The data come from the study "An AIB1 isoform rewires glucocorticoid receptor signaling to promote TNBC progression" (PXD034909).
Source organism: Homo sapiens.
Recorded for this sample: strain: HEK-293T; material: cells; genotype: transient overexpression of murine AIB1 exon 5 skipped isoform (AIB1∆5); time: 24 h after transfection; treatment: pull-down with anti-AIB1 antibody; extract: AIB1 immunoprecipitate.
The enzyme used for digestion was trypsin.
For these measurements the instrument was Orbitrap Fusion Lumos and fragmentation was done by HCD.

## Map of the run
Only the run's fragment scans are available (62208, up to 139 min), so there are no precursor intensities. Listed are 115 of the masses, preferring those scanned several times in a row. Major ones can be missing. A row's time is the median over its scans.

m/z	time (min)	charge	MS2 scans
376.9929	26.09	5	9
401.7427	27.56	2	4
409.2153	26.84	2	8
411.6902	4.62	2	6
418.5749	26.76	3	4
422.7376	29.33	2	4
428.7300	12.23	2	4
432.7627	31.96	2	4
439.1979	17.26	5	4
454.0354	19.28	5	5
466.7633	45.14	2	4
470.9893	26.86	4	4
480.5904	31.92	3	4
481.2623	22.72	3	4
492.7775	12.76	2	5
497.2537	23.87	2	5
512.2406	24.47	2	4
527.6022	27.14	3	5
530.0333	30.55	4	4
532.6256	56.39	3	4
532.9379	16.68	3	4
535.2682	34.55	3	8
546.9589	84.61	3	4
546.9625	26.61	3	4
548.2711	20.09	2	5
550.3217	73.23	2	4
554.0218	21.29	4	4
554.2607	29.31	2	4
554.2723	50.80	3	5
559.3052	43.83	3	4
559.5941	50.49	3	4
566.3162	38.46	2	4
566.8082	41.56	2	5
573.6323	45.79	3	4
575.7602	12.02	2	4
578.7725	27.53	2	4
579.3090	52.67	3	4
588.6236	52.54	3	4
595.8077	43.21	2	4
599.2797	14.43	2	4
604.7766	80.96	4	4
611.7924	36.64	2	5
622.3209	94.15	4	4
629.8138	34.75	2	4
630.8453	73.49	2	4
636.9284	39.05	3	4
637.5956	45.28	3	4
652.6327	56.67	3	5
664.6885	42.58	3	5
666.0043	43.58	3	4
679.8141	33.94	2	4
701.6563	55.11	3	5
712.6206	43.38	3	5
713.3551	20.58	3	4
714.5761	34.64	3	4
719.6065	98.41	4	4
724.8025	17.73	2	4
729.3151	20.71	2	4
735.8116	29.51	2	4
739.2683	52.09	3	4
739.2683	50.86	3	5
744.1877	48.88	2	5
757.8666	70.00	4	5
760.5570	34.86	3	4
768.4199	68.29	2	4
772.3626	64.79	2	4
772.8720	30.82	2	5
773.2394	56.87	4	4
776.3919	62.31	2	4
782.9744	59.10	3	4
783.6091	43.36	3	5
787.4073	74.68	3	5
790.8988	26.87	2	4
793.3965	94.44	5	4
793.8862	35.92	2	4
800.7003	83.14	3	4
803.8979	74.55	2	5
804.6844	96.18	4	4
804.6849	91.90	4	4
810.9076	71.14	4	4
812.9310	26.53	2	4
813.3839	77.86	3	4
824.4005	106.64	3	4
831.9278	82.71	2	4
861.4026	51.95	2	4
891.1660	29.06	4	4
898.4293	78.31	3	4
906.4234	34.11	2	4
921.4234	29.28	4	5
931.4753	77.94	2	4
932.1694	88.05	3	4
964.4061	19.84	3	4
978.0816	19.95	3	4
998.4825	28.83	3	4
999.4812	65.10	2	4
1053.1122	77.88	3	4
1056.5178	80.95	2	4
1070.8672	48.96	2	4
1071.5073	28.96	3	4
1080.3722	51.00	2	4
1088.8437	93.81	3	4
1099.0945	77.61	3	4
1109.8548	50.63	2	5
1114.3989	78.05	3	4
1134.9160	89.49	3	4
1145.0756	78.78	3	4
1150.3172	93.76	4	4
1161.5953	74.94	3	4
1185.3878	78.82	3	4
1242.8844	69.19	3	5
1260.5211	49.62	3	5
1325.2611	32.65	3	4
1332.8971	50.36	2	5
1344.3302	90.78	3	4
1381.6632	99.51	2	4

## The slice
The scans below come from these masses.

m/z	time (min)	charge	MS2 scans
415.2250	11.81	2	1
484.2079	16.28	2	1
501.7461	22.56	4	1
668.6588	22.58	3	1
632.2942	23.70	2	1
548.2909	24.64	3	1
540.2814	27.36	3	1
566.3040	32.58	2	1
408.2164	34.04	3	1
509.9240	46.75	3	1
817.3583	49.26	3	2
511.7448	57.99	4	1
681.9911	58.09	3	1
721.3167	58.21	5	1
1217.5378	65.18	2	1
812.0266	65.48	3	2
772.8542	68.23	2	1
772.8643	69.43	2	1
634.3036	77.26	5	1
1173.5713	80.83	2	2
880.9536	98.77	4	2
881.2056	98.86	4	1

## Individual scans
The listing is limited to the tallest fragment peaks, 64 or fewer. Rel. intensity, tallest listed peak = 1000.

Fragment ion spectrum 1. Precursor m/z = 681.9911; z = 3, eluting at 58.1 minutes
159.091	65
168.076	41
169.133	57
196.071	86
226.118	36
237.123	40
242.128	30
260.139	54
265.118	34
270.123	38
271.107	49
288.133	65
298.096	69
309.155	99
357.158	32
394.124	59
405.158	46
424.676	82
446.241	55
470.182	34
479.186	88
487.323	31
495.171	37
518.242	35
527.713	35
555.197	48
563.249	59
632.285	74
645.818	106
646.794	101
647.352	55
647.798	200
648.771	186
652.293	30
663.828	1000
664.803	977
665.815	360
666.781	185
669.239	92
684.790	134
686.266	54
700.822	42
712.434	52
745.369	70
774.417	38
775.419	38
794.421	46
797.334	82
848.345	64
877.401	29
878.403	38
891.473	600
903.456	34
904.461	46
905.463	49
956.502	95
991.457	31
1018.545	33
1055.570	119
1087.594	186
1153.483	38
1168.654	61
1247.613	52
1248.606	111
Labelled peaks: 487.323: y4; 647.352: y5 +C(cam); 794.421: y6 +F; 891.473: y7 +P; 446.241: y7++; 1087.594: y9 +PV; 298.096: b2 +HC(cam); 555.197: b4 +QE; 669.239: b5 +N; 797.334: b6 +K; 479.186: b7++ +C(cam); 527.713: b8++ +P; 1153.483: b9 +V; 470.182: b7-H2O++; 357.158: internal-C(cam)PV; 405.158: internal-PFC(cam); 518.242: internal-PFC(cam)L; 632.285: internal-PFC(cam)LN; 745.369: internal-PFC(cam)LNI
First choice: HC(cam)QENKC(cam)PVPFC(cam)LNIK
Probability correct: 99%

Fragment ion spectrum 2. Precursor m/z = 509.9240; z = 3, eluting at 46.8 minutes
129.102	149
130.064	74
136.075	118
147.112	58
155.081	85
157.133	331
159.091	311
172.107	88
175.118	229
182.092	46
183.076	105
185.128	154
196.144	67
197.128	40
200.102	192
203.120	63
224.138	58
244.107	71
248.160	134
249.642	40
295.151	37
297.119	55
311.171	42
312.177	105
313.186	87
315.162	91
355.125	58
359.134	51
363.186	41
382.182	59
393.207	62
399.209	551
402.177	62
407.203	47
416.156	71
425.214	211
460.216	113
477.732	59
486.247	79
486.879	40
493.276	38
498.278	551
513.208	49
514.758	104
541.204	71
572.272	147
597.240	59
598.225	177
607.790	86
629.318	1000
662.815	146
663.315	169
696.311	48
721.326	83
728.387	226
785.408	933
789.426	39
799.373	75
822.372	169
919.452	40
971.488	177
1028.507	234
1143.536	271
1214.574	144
Labelled peaks: none made
First choice: no confident match

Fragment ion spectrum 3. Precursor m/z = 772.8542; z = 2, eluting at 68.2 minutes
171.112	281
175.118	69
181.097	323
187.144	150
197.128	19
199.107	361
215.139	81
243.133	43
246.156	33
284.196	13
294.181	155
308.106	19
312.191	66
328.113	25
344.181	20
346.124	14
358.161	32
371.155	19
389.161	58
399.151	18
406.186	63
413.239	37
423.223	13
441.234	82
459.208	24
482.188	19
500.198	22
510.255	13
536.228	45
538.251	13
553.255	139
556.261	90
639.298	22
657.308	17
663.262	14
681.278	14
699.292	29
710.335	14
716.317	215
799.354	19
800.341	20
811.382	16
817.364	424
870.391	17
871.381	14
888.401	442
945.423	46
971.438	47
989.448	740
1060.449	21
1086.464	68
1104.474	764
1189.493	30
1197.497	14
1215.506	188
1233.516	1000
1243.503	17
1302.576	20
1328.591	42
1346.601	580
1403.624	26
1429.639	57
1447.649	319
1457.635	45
Labelled peaks: 175.118: y1 +R; 246.156: y2 +A; 406.186: y3 +C(cam); 553.255: y4 +F; 716.317: y5 +Y; 817.364: y6 +T; 888.401: y7 +A; 989.448: y8 +T; 1104.474: y9 +D; 1233.516: y10 +E; 312.191: b3 +LPT; 441.234: b4 +E; 556.261: b5 +D; 657.308: b6 +T; 389.161: y3-NH3; 536.228: y4-NH3; 699.292: y5-NH3; 799.354: y6-H2O; 800.341: y6-NH3; 870.391: y7-H2O; 871.381: y7-NH3; 971.438: y8-H2O; 1086.464: y9-H2O; 1215.506: y10-H2O; 294.181: b3-H2O; 423.223: b4-H2O; 538.251: b5-H2O; 639.298: b6-H2O; 710.335: b7-H2O; 811.382: b8-H2O; 284.196: a3; 413.239: a4; 171.112: internal-PT-CO; 181.097: internal-PT-H2O; 199.107: internal-PT; 308.106: internal-FC(cam); 328.113: internal-TED-H2O; 346.124: internal-TED
First choice: LPTEDTATYFC(cam)AR
Probability correct: 95%

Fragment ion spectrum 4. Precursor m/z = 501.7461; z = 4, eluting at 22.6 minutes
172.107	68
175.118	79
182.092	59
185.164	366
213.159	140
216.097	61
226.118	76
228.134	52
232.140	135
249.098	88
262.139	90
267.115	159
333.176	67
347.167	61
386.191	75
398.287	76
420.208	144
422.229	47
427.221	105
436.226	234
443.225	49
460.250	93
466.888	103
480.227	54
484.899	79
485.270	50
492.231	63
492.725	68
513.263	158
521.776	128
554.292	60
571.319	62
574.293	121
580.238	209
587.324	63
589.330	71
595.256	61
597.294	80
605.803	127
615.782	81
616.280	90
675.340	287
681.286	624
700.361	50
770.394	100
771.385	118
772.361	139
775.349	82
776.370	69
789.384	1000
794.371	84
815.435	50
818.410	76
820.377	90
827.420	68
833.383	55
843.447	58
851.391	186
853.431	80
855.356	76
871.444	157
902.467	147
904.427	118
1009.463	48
Labelled peaks: 333.176: y3 +GEK; 420.208: y4 +S; 580.238: y5 +C(cam); 681.286: y6 +T; 794.371: y7 +L; 851.391: y8 +G; 398.287: b3 +RKL; 770.394: b6 +PC(cam)D; 871.444: b7 +T; 436.226: b7++; 513.263: b9++ +PG; 605.803: b11++ +QG; 833.383: y8-H2O; 853.431: b7-H2O; 427.221: b7-H2O++; 597.294: b11-NH3++; 843.447: a7; 554.292: internal-PGQGLT
First choice: RKLPC(cam)DTPGQGLTC(cam)SGEK
Probability correct: 99%

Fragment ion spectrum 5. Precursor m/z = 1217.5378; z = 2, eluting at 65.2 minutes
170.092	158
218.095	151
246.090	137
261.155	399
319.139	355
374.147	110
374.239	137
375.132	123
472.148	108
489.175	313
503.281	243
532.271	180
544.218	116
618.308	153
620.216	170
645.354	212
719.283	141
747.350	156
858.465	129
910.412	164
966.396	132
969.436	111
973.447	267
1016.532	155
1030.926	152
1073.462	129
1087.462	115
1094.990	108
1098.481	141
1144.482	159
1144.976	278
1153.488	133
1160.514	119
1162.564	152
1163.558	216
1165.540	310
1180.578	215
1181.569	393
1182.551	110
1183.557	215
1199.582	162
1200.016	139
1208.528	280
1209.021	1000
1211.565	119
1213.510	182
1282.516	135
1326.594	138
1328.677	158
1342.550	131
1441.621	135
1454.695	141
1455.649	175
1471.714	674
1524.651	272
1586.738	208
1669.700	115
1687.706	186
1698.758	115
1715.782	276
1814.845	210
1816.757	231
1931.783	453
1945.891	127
Labelled peaks: 261.155: y2 +NK; 374.239: y3 +I; 503.281: y4 +E; 618.308: y5 +D; 747.350: y6 +E; 910.412: y7 +Y; 1471.714: y11; 1586.738: y12 +D; 1715.782: y13 +E; 1814.845: y14 +V; 1945.891: y15 +M; 973.447: y15++; 1094.990: y17++ +QD; 1160.514: y18++ +M; 246.090: b2 +NM; 374.147: b3 +Q; 489.175: b4 +D; 620.216: b5 +M; 719.283: b6 +V; 1282.516: b10; 1524.651: b12 +NK; 1687.706: b13 +Y; 1816.757: b14 +E; 1931.783: b15 +D; 966.396: b15++; 1030.926: b16++ +E; 1087.462: b17++ +I; 1144.482: b18++ +N; 1454.695: y11-NH3; 1698.758: y13-NH3; 472.148: b4-NH3; 1669.700: b13-H2O; 218.095: a2; 1208.528: precursor-H2O++; 1209.021: precursor-NH3++; 375.132: internal-MQD; 1144.976: b18++ 13C
First choice: NMQDMVEDYRNKYEDEINK
Probability correct: 99%

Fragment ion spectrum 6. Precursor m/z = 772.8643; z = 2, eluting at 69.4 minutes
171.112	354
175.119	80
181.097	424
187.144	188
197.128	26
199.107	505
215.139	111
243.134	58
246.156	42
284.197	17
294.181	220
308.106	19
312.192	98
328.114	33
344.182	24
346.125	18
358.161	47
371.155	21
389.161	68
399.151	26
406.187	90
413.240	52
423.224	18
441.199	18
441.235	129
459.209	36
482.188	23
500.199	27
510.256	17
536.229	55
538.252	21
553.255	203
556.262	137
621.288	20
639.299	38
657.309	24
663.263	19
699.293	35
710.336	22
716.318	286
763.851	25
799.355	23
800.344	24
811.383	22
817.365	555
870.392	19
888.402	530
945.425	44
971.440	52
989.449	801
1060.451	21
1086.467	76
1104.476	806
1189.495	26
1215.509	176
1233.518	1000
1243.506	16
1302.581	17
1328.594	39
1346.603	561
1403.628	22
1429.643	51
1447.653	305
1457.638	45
The same precursor as scan 3. The peaks in common include scan 3's y3, y4, y5, y6, y7, y8, y9 and y10.
Labelled peaks: 175.119: y1 +R; 246.156: y2 +A; 406.187: y3 +C(cam); 553.255: y4 +F; 716.318: y5 +Y; 817.365: y6 +T; 888.402: y7 +A; 989.449: y8 +T; 1104.476: y9 +D; 1233.518: y10 +E; 312.192: b3 +LPT; 441.235: b4 +E; 556.262: b5 +D; 657.309: b6 +T; 389.161: y3-NH3; 536.229: y4-NH3; 699.293: y5-NH3; 799.355: y6-H2O; 800.344: y6-NH3; 870.392: y7-H2O; 971.440: y8-H2O; 1086.467: y9-H2O; 1215.509: y10-H2O; 294.181: b3-H2O; 423.224: b4-H2O; 538.252: b5-H2O; 639.299: b6-H2O; 710.336: b7-H2O; 811.383: b8-H2O; 284.197: a3; 413.240: a4; 763.851: precursor-H2O++; 171.112: internal-PT-CO; 181.097: internal-PT-H2O; 199.107: internal-PT; 308.106: internal-FC(cam); 328.114: internal-TED-H2O; 346.125: internal-TED
First choice: LPTEDTATYFC(cam)AR
Probability correct: 85%

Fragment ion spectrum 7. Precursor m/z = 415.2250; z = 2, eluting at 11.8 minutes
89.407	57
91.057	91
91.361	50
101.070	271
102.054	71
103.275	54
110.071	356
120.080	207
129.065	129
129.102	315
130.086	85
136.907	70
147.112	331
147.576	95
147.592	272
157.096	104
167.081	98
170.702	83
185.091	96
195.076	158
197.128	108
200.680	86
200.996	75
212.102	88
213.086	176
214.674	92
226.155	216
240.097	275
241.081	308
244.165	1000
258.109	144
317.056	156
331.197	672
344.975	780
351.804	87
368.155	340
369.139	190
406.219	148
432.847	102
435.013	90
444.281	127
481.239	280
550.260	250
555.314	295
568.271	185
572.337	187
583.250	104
Labelled peaks: 147.112: y1 +K; 244.165: y2 +P; 331.197: y3 +S; 444.281: y4 +L; 572.337: y5 +Q; 258.109: b2 +QE; 129.102: y1-H2O; 130.086: y1-NH3; 226.155: y2-H2O; 555.314: y5-NH3; 240.097: b2-H2O; 241.081: b2-NH3; 368.155: b3-H2O; 369.139: b3-NH3; 481.239: b4-H2O; 568.271: b5-H2O; 101.070: a1; 406.219: precursor-H2O++; 157.096: internal-SP-CO; 167.081: internal-SP-H2O; 185.091: internal-SP; 102.054: imm. E
First choice: QEQLSPK
Probability correct: 99%

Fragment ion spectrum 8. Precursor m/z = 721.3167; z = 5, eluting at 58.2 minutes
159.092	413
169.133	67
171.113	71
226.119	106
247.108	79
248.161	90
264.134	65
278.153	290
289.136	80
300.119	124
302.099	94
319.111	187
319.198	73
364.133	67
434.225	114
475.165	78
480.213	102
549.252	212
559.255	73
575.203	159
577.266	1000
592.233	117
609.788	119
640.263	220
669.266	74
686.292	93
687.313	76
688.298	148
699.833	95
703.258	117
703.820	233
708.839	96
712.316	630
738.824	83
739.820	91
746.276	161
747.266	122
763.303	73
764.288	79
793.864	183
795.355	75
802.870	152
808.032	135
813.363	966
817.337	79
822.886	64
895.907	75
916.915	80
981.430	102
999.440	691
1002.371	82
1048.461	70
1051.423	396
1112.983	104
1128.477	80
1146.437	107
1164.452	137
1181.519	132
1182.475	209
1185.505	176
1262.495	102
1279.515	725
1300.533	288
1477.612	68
Labelled peaks: 895.907: y15++; 1048.461: y18++ +SSM; 1112.983: y19++ +E; 1182.475: b10; 699.833: y12-NH3++; 1051.423: b9-NH3; 1262.495: b11-NH3
First choice: SPLGFYC(cam)DQNPVESSMC(cam)QSNSRDHLSDKESK
Probability correct: 60%
Probable second peptide in the scan: QYANDNGVDGEWTYDDATK, 3+, precursor 721.30. Ions: 248.161: y2; 319.198: y3; 434.225: y4; 549.252: y5; 592.233: b5; 712.316: y6; 763.303: b7; 813.363: y7; 999.440: y8; 1128.477: y9; 1185.505: y10; 1300.533: y11

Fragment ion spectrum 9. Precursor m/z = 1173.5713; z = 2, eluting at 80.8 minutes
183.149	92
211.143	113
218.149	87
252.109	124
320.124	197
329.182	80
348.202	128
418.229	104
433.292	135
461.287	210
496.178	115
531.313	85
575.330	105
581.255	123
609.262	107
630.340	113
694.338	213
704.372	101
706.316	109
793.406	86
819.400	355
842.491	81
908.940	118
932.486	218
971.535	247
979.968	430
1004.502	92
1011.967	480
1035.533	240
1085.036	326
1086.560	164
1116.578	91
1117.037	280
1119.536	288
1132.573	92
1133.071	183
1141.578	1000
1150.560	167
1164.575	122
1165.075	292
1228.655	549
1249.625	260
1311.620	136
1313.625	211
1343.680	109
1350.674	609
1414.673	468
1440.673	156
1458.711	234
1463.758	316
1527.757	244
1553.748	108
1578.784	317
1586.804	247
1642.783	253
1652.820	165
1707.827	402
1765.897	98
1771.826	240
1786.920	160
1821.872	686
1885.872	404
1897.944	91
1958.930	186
Labelled peaks: 581.255: y4; 694.338: y5 +L; 793.406: y6 +V; 1035.533: y8 +EL; 1150.560: y9 +D; 1313.625: y10 +Y; 1414.673: y11 +T; 1527.757: y12 +I; 1642.783: y13 +D; 1771.826: y14 +E; 1885.872: y15 +N; 1011.967: y16++ +H; 1117.037: y18++ +PI; 211.143: b2 +IP; 461.287: b4 +IH; 575.330: b5 +N; 704.372: b6 +E; 819.400: b7 +D; 932.486: b8 +I; 1311.620: b11 +TYD; 1440.673: b12 +E; 1553.748: b13 +L; 1652.820: b14 +V; 1765.897: b15 +L; 630.340: y5-CH4SO; 842.491: y7-CH4SO; 971.535: y8-CH4SO; 1086.560: y9-CH4SO; 1249.625: y10-CH4SO; 1350.674: y11-CH4SO; 1463.758: y12-CH4SO; 1578.784: y13-CH4SO; 1707.827: y14-CH4SO; 1821.872: y15-CH4SO; 1958.930: y16-CH4SO; 979.968: y16-CH4SO++; 1085.036: y18-CH4SO++; 183.149: a2; 433.292: a4; 1141.578: precursor-CH4SO++; 1164.575: precursor-H2O++; 1165.075: precursor-NH3++; 348.202: internal-PIH; 496.178: internal-HNED; 706.316: internal-PIHNED
First choice: IPIHNEDITYDELVLMM(ox)QR
Probability correct: 55%
Runners-up: IPIHNEDITYDELVLM(ox)MQR (30%)
Probable second peptide in the scan: NGFIQSLKDDPSQSANLLAEAK, 2+, precursor 1173.60. Ions: 218.149: y2; 418.229: y4; 531.313: y5; 1228.655: y12; 1343.680: y13; 1458.711: y14; 1586.804: y15; 1786.920: y17

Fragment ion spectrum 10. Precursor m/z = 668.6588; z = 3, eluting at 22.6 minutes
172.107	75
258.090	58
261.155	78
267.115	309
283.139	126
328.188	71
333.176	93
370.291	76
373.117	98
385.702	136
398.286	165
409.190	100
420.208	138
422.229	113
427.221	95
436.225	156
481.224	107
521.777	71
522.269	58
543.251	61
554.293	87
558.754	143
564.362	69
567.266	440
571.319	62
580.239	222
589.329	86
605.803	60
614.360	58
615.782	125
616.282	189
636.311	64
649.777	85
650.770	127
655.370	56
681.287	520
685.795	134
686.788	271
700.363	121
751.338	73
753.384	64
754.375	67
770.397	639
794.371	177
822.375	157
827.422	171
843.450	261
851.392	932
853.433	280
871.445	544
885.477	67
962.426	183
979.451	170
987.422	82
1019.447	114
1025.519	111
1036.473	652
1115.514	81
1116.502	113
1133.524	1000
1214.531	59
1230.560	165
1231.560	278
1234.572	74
Same neutral mass as scan 4, in a different charge state and at about the same time. The peaks in common include scan 4's b7++, b11++, y3, y4, y5, y6, y7 and y8.
Labelled peaks: 333.176: y3 +GEK; 420.208: y4 +S; 580.239: y5 +C(cam); 681.287: y6 +T; 794.371: y7 +L; 851.392: y8 +G; 979.451: y9 +Q; 1036.473: y10 +G; 1133.524: y11 +P; 567.266: y11++; 1234.572: y12 +T; 398.286: b3 +RKL; 655.370: b5 +PC(cam); 328.188: b5++; 770.397: b6 +D; 385.702: b6++; 871.445: b7 +T; 436.225: b7++; 1025.519: b9 +PG; 605.803: b11++ +QG; 962.426: y9-NH3; 481.224: y9-H2O++; 1019.447: y10-NH3; 1115.514: y11-H2O; 1116.502: y11-NH3; 558.754: y11-NH3++; 853.433: b7-H2O; 427.221: b7-H2O++; 370.291: a3; 843.450: a7; 258.090: internal-PC(cam); 283.139: internal-PGQ; 373.117: internal-PC(cam)D; 554.293: internal-PGQGLT
First choice: RKLPC(cam)DTPGQGLTC(cam)SGEK
Probability correct: 99%

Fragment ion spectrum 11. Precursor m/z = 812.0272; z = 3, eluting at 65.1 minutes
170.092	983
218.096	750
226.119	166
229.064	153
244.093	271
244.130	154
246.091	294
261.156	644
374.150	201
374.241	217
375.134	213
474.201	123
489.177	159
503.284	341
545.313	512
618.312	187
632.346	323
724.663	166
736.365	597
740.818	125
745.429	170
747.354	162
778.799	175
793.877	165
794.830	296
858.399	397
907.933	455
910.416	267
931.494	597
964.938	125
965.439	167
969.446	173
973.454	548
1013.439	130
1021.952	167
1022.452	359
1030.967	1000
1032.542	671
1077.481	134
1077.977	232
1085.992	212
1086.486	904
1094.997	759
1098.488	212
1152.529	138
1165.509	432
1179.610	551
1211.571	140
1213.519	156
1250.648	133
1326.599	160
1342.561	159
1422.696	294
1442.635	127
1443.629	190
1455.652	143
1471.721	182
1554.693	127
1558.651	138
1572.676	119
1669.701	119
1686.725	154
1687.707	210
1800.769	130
The same neutral mass as scan 5, at another charge and at about the same time. Recurring here: scan 5's y3, y4, y5, y6, y7, y11, y15++ and y17++.
Labelled peaks: 261.156: y2 +NK; 374.241: y3 +I; 503.284: y4 +E; 618.312: y5 +D; 747.354: y6 +E; 910.416: y7 +Y; 1471.721: y11; 736.365: y11++; 793.877: y12++ +D; 858.399: y13++ +E; 907.933: y14++ +V; 973.454: y15++ +M; 1030.967: y16++ +D; 1094.997: y17++ +Q; 246.091: b2 +NM; 374.150: b3 +Q; 489.177: b4 +D; 244.130: y2-NH3; 964.938: y15-NH3++; 1022.452: y16-NH3++; 1085.992: y17-H2O++; 1086.486: y17-NH3++; 229.064: b2-NH3; 1669.701: b13-H2O; 218.096: a2; 244.093: internal-QD; 375.134: internal-MQD; 474.201: internal-QDMV; 965.439: y15-NH3++ 13C
First choice: NMQDMVEDYRNKYEDEINK
Probability correct: 99%

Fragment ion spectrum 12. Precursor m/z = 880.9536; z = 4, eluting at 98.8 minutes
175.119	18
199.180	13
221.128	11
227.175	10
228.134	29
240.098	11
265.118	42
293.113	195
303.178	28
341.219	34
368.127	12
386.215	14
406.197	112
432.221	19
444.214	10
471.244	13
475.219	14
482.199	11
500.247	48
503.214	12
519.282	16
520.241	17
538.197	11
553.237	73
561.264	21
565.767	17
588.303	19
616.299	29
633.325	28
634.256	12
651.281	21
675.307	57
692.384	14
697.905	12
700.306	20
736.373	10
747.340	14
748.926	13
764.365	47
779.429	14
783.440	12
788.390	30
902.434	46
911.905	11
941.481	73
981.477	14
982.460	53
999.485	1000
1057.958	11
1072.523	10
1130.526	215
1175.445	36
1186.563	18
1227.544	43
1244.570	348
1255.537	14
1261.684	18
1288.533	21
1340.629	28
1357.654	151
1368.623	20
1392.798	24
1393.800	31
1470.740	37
Labelled peaks: 175.119: y1 +R; 303.178: y2 +Q; 432.221: y3 +E; 1130.526: y9; 565.767: y9++; 1244.570: y10 +N; 1357.654: y11 +I; 1470.740: y12 +I; 1227.544: y10-NH3; 1340.629: y11-NH3; 444.214: internal-INSE
First choice: ATVSAPFGKFQGKTVTIWEIINSEYFTAEQR selected as M+2
Probability correct: 55%

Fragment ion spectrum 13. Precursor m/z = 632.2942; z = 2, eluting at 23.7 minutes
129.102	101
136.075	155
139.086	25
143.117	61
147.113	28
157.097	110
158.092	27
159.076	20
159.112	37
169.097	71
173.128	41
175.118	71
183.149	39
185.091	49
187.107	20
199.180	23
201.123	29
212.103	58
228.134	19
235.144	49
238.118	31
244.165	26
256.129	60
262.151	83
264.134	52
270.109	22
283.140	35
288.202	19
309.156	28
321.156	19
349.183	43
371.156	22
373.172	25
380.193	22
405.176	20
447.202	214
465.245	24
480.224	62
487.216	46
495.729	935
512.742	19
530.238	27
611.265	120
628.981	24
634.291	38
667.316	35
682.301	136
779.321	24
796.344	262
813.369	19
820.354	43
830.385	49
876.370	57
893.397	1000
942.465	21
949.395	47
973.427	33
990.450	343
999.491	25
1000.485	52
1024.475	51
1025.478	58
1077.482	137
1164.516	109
Labelled peaks: 175.118: y1 +R; 262.151: y2 +S; 349.183: y3 +S; 480.224: y4 +M; 611.265: y5 +M; 682.301: y6 +A; 796.344: y7 +N; 893.397: y8 +P; 447.202: y8++; 990.450: y9 +P; 495.729: y9++; 1077.482: y10 +S; 1164.516: y11 +S; 187.107: b2 +VS; 158.092: y1-NH3; 779.321: y7-NH3; 876.370: y8-NH3; 973.427: y9-NH3; 487.216: y9-NH3++; 530.238: y10-H2O++; 169.097: b2-H2O; 256.129: b3-H2O; 159.112: a2; 157.097: internal-SP-CO; 185.091: internal-SP; 212.103: internal-PN; 283.140: internal-PNA; 309.156: internal-PPN; 380.193: internal-PPNA
First choice: VSSPPNAMMSSR
Probability correct: 99%

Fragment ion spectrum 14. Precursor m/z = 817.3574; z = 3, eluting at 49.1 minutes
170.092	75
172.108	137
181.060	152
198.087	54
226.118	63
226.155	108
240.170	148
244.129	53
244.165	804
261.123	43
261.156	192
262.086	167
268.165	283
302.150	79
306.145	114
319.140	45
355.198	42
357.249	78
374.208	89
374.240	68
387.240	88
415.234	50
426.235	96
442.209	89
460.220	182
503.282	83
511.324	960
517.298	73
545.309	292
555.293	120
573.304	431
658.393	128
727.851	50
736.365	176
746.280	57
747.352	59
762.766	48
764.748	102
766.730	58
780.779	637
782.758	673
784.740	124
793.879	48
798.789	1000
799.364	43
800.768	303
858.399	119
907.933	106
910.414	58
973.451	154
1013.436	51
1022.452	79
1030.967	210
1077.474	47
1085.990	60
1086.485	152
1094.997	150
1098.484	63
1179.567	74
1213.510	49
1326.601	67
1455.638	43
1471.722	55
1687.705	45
Against scan 5, this peptide measures about 15.99 Da heavier. The peaks in common include that scan's y2, y3, y4, y6, y7, y11, y15++ and y17++. Shifted by that mass: that scan's b2 to 262.086.
Labelled peaks: 261.156: y2 +NK; 374.240: y3 +I; 503.282: y4 +E; 747.352: y6 +ED; 910.414: y7 +Y; 1471.722: y11; 736.365: y11++; 793.879: y12++ +D; 858.399: y13++ +E; 907.933: y14++ +V; 973.451: y15++ +M; 1030.967: y16++ +D; 1094.997: y17++ +Q; 262.086: b2 +NM(ox); 244.129: y2-NH3; 727.851: y11-NH3++; 1022.452: y16-NH3++; 1085.990: y17-H2O++; 1086.485: y17-NH3++; 198.087: b2-CH4SO
First choice: NM(ox)QDMVEDYRNKYEDEINK
Probability correct: 99%

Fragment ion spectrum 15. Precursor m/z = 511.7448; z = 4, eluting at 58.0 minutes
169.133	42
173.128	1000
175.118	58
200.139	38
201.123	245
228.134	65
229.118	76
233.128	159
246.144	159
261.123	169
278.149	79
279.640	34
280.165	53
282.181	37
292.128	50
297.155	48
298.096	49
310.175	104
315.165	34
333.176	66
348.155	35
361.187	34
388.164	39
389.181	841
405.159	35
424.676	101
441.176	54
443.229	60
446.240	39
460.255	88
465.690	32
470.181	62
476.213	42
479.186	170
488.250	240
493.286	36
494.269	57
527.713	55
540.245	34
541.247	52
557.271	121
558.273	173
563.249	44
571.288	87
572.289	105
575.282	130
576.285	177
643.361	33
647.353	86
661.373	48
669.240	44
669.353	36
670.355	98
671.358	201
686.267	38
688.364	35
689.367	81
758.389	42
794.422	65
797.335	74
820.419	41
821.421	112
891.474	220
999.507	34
Same neutral mass as scan 1, in a different charge state and at about the same time. The peaks in common include scan 1's b5, b6, b7++, b8++, y5, y6, y7 and y7++.
Labelled peaks: 647.353: y5; 794.422: y6 +F; 891.474: y7 +P; 446.240: y7++; 688.364: y11++; 298.096: b2 +HC(cam); 669.240: b5 +QEN; 797.335: b6 +K; 479.186: b7++ +C(cam); 527.713: b8++ +P; 470.181: b7-H2O++
First choice: HC(cam)QENKC(cam)PVPFC(cam)LNIK
Probability correct: 90%

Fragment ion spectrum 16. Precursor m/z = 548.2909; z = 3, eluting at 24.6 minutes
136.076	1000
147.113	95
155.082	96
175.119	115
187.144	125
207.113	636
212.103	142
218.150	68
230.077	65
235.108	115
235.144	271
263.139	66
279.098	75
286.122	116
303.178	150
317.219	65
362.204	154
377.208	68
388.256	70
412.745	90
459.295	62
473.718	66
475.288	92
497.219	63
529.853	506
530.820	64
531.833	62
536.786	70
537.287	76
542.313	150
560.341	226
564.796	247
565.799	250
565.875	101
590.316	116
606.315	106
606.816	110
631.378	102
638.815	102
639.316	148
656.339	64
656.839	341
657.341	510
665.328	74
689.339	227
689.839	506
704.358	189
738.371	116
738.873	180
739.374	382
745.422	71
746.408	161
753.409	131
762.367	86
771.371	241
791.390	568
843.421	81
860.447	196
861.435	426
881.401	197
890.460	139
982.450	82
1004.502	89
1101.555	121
Labelled peaks: 147.113: y1 +K; 362.204: y3 +SQ; 475.288: y4 +L; 590.316: y5 +D; 704.358: y6 +N; 791.390: y7 +S; 890.460: y8 +V; 1004.502: y9 +N; 1101.555: y10 +P; 542.313: b5; 753.409: b7 +PN; 377.208: b7++
First choice: KKPGMPNVSNDLSQK
Probability correct: 99%

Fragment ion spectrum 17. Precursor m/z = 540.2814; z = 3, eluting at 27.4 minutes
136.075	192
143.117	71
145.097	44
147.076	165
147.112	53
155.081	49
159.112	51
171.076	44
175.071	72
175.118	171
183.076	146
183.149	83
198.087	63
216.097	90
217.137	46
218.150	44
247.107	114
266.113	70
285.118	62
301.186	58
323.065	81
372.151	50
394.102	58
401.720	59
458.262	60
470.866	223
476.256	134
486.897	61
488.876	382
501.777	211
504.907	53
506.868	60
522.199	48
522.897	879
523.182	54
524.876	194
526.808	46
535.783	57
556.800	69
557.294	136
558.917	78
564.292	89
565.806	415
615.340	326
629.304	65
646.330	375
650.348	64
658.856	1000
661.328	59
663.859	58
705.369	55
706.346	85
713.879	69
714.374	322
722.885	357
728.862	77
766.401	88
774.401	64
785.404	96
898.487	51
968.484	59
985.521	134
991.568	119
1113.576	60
Labelled peaks: 175.118: y1 +R; 646.330: y5; 401.720: y6++ +R; 458.262: y7++ +I; 501.777: y8++ +S; 565.806: y9++ +Q; 615.340: y10++ +V; 658.856: y11++ +S; 722.885: y12++ +Q; 766.401: y13++ +S; 175.071: b2 +SS; 535.783: b10++; 629.304: y5-NH3; 785.404: y6-NH3; 898.487: y7-NH3; 985.521: y8-NH3; 1113.576: y9-NH3; 556.800: y9-H2O++; 557.294: y9-NH3++; 650.348: y11-NH3++; 713.879: y12-H2O++; 714.374: y12-NH3++; 285.118: b3-H2O; 372.151: b4-H2O; 147.076: a2; 198.087: internal-SQ-H2O; 216.097: internal-SQ; 136.075: imm. Y
First choice: SSQSVQSIRPPYNR
Probability correct: 99%

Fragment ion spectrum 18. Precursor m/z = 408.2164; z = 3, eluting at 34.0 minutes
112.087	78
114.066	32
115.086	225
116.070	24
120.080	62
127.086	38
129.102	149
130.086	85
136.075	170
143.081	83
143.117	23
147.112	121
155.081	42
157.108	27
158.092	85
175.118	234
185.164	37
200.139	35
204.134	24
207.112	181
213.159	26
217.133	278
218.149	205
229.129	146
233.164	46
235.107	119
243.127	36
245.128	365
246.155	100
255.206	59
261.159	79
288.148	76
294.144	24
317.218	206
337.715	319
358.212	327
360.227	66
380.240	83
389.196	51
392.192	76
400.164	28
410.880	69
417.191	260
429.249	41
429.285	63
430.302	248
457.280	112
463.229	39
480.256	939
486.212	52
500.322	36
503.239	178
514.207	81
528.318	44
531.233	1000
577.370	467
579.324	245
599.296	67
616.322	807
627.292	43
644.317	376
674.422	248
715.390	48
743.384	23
Labelled peaks: 175.118: y1 +R; 246.155: y2 +A; 480.256: y4 +AY; 579.324: y5 +V; 288.148: b2 +RM; 417.191: b3 +E; 531.233: b4 +N; 644.317: b5 +L; 743.384: b6 +V; 157.108: y1-H2O; 158.092: y1-NH3; 229.129: y2-NH3; 392.192: y3-NH3; 463.229: y4-NH3; 400.164: b3-NH3; 514.207: b4-NH3; 627.292: b5-NH3; 389.196: a3; 503.239: a4; 616.322: a5; 715.390: a6; 112.087: imm. R-NH3; 136.075: imm. Y
First choice: RMENLVAYAR
Probability correct: 99%

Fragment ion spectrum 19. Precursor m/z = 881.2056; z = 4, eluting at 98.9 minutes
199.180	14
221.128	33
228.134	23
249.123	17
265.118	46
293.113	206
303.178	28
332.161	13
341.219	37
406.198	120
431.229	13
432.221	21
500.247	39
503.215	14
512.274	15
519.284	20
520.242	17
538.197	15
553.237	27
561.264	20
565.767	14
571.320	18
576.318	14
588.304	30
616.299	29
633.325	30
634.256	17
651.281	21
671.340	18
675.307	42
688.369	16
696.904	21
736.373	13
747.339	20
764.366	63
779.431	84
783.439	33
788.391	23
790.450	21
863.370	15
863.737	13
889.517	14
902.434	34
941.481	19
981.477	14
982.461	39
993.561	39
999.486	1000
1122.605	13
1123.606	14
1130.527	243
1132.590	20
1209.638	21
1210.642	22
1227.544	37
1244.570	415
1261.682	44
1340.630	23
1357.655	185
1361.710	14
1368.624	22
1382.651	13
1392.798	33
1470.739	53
Labelled peaks: 303.178: y2 +QR; 432.221: y3 +E; 1130.527: y9; 565.767: y9++; 1244.570: y10 +N; 1357.655: y11 +I; 1470.739: y12 +I; 1227.544: y10-NH3; 1340.630: y11-NH3
First choice: ATVSAPFGKFQGKTVTIWEIINSEYFTAEQR selected as M+3
Probability correct: 60%

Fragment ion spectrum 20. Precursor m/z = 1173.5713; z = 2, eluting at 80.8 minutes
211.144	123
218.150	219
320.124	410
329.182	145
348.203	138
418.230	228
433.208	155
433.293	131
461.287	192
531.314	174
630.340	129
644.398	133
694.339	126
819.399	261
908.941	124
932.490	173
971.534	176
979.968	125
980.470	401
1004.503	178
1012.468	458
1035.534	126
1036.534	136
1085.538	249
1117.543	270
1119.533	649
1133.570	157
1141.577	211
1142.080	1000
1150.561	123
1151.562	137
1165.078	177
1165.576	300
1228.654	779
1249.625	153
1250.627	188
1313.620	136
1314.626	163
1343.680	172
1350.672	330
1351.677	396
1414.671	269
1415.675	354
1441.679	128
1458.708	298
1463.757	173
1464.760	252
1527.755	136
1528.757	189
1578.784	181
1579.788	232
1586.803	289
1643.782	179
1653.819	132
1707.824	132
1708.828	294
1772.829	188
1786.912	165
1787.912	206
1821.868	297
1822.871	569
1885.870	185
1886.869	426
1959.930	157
Labelled peaks: 694.339: y5; 1035.534: y8 +ELV; 1150.561: y9 +D; 1313.620: y10 +Y; 1414.671: y11 +T; 1527.755: y12 +I; 1885.870: y15 +NED; 211.144: b2 +IP; 461.287: b4 +IH; 819.399: b7 +NED; 932.490: b8 +I; 630.340: y5-CH4SO; 971.534: y8-CH4SO; 1249.625: y10-CH4SO; 1350.672: y11-CH4SO; 1463.757: y12-CH4SO; 1578.784: y13-CH4SO; 1707.824: y14-CH4SO; 1821.868: y15-CH4SO; 433.293: a4; 1141.577: precursor-CH4SO++; 1036.534: y8 13C; 1151.562: y9 13C; 1250.627: y10-CH4SO 13C; 1314.626: y10 13C; 1351.677: y11-CH4SO 13C; 1415.675: y11 13C; 1464.760: y12-CH4SO 13C; 1528.757: y12 13C; 1579.788: y13-CH4SO 13C; 1822.871: y15-CH4SO 13C
First choice: IPIHNEDITYDELVLMM(ox)QR
Probability correct: 50%
Runners-up: IPIHNEDITYDELVLM(ox)MQR (40%)
Probable second peptide in the scan: NGFIQSLKDDPSQSANLLAEAK, 2+, precursor 1173.60. Ions: 218.150: y2; 418.230: y4; 531.314: y5; 644.398: y6; 1228.654: y12; 1343.680: y13; 1458.708: y14; 1586.803: y15; 1786.912: y17

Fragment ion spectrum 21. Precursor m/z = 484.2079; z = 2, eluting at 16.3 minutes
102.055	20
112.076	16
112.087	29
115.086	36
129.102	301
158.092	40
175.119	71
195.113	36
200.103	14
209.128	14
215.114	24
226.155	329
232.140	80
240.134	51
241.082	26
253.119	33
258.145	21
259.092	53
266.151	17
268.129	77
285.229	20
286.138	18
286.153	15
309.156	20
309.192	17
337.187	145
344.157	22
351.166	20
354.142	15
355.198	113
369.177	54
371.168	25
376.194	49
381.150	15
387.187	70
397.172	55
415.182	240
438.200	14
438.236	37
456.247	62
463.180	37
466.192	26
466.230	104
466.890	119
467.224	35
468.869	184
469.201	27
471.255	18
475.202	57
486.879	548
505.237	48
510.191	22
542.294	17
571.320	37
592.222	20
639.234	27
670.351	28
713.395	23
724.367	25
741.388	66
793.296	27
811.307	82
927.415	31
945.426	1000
Labelled peaks: 175.119: y1 +R; 376.194: y3 +SN; 592.222: b5; 793.296: b7 +SN; 158.092: y1-NH3; 475.202: precursor-H2O++; 112.087: imm. R-NH3
First choice: LC(cam)NGM(ox)SNR
Probability correct: 75%

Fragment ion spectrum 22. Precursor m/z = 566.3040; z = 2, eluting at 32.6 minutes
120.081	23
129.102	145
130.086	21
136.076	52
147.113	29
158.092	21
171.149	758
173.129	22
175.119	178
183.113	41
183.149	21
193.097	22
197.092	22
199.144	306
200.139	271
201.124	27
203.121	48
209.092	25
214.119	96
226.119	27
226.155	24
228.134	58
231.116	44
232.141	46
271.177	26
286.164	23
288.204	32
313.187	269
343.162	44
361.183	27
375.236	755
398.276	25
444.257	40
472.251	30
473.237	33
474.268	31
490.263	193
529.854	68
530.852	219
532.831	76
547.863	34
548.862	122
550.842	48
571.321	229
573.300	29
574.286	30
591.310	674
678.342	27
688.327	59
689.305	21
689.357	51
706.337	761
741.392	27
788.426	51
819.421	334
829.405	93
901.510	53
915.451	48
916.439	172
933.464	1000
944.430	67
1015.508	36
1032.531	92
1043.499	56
Labelled peaks: 175.119: y1 +R; 288.204: y2 +L; 375.236: y3 +S; 490.263: y4 +N(deam); 591.310: y5 +T; 706.337: y6 +D; 819.421: y7 +I; 933.464: y8 +N; 1032.531: y9 +V; 199.144: b2 +VV; 313.187: b3 +N; 158.092: y1-NH3; 271.177: y2-NH3; 472.251: y4-H2O; 473.237: y4-NH3; 573.300: y5-H2O; 574.286: y5-NH3; 688.327: y6-H2O; 689.305: y6-NH3; 915.451: y8-H2O; 916.439: y8-NH3; 1015.508: y9-NH3; 171.149: a2; 173.129: internal-SL-CO; 183.113: internal-SL-H2O; 200.139: internal-NI-CO; 201.124: internal-SL; 214.119: internal-VN; 228.134: internal-NI; 343.162: internal-NID
First choice: VVNIDTN(deam)SLR
Probability correct: 99%

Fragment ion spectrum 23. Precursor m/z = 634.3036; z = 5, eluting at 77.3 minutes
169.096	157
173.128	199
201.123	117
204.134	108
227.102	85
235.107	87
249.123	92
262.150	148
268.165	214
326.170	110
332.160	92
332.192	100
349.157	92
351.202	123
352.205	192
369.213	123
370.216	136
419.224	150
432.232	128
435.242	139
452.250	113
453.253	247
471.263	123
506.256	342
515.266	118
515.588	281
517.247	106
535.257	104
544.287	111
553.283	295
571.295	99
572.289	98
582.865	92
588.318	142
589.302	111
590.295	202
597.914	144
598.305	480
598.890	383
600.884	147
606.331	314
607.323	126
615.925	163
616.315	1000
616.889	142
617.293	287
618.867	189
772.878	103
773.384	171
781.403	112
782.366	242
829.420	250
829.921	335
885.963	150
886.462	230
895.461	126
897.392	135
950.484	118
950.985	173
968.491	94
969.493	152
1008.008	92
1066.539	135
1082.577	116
Labelled peaks: 204.134: y2 +GK; 332.192: y4 +GA; 419.224: y5 +S; 506.256: y6 +S; 782.366: y8 +FE; 897.392: y9 +D; 201.123: b3++ +MRL; 772.878: b12++; 515.588: b12+++; 829.420: b13++ +L; 553.283: b13+++; 885.963: b14++ +L; 950.484: b15++ +E; 617.293: y7-H2O; 773.384: b12++ 13C; 829.921: b13++ 13C; 886.462: b14++ 13C; 950.985: b15++ 13C
First choice: MRLEKEIETYHNLLEGGQEDFESSGAGK
Probability correct: 90%

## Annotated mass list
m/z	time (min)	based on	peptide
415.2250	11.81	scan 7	QEQLSPK
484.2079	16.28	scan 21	LC(cam)NGM(ox)SNR (uncertain)
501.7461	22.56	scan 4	RKLPC(cam)DTPGQGLTC(cam)SGEK
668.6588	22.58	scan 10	RKLPC(cam)DTPGQGLTC(cam)SGEK
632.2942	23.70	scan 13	VSSPPNAMMSSR
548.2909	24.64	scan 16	KKPGMPNVSNDLSQK
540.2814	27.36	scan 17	SSQSVQSIRPPYNR
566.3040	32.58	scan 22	VVNIDTN(deam)SLR
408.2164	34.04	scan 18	RMENLVAYAR
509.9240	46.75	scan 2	unassigned
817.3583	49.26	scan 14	NM(ox)QDMVEDYRNKYEDEINK
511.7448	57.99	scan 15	HC(cam)QENKC(cam)PVPFC(cam)LNIK
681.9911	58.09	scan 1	HC(cam)QENKC(cam)PVPFC(cam)LNIK
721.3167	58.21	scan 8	SPLGFYC(cam)DQNPVESSMC(cam)QSNSRDHLSDKESK (uncertain)
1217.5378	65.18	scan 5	NMQDMVEDYRNKYEDEINK
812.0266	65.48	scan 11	NMQDMVEDYRNKYEDEINK
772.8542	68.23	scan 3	LPTEDTATYFC(cam)AR
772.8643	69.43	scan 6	LPTEDTATYFC(cam)AR
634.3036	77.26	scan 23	MRLEKEIETYHNLLEGGQEDFESSGAGK
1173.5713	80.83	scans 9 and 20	IPIHNEDITYDELVLMM(ox)QR (site uncertain)
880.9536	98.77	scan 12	ATVSAPFGKFQGKTVTIWEIINSEYFTAEQR selected as M+2 (uncertain)
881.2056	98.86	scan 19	ATVSAPFGKFQGKTVTIWEIINSEYFTAEQR selected as M+3 (uncertain)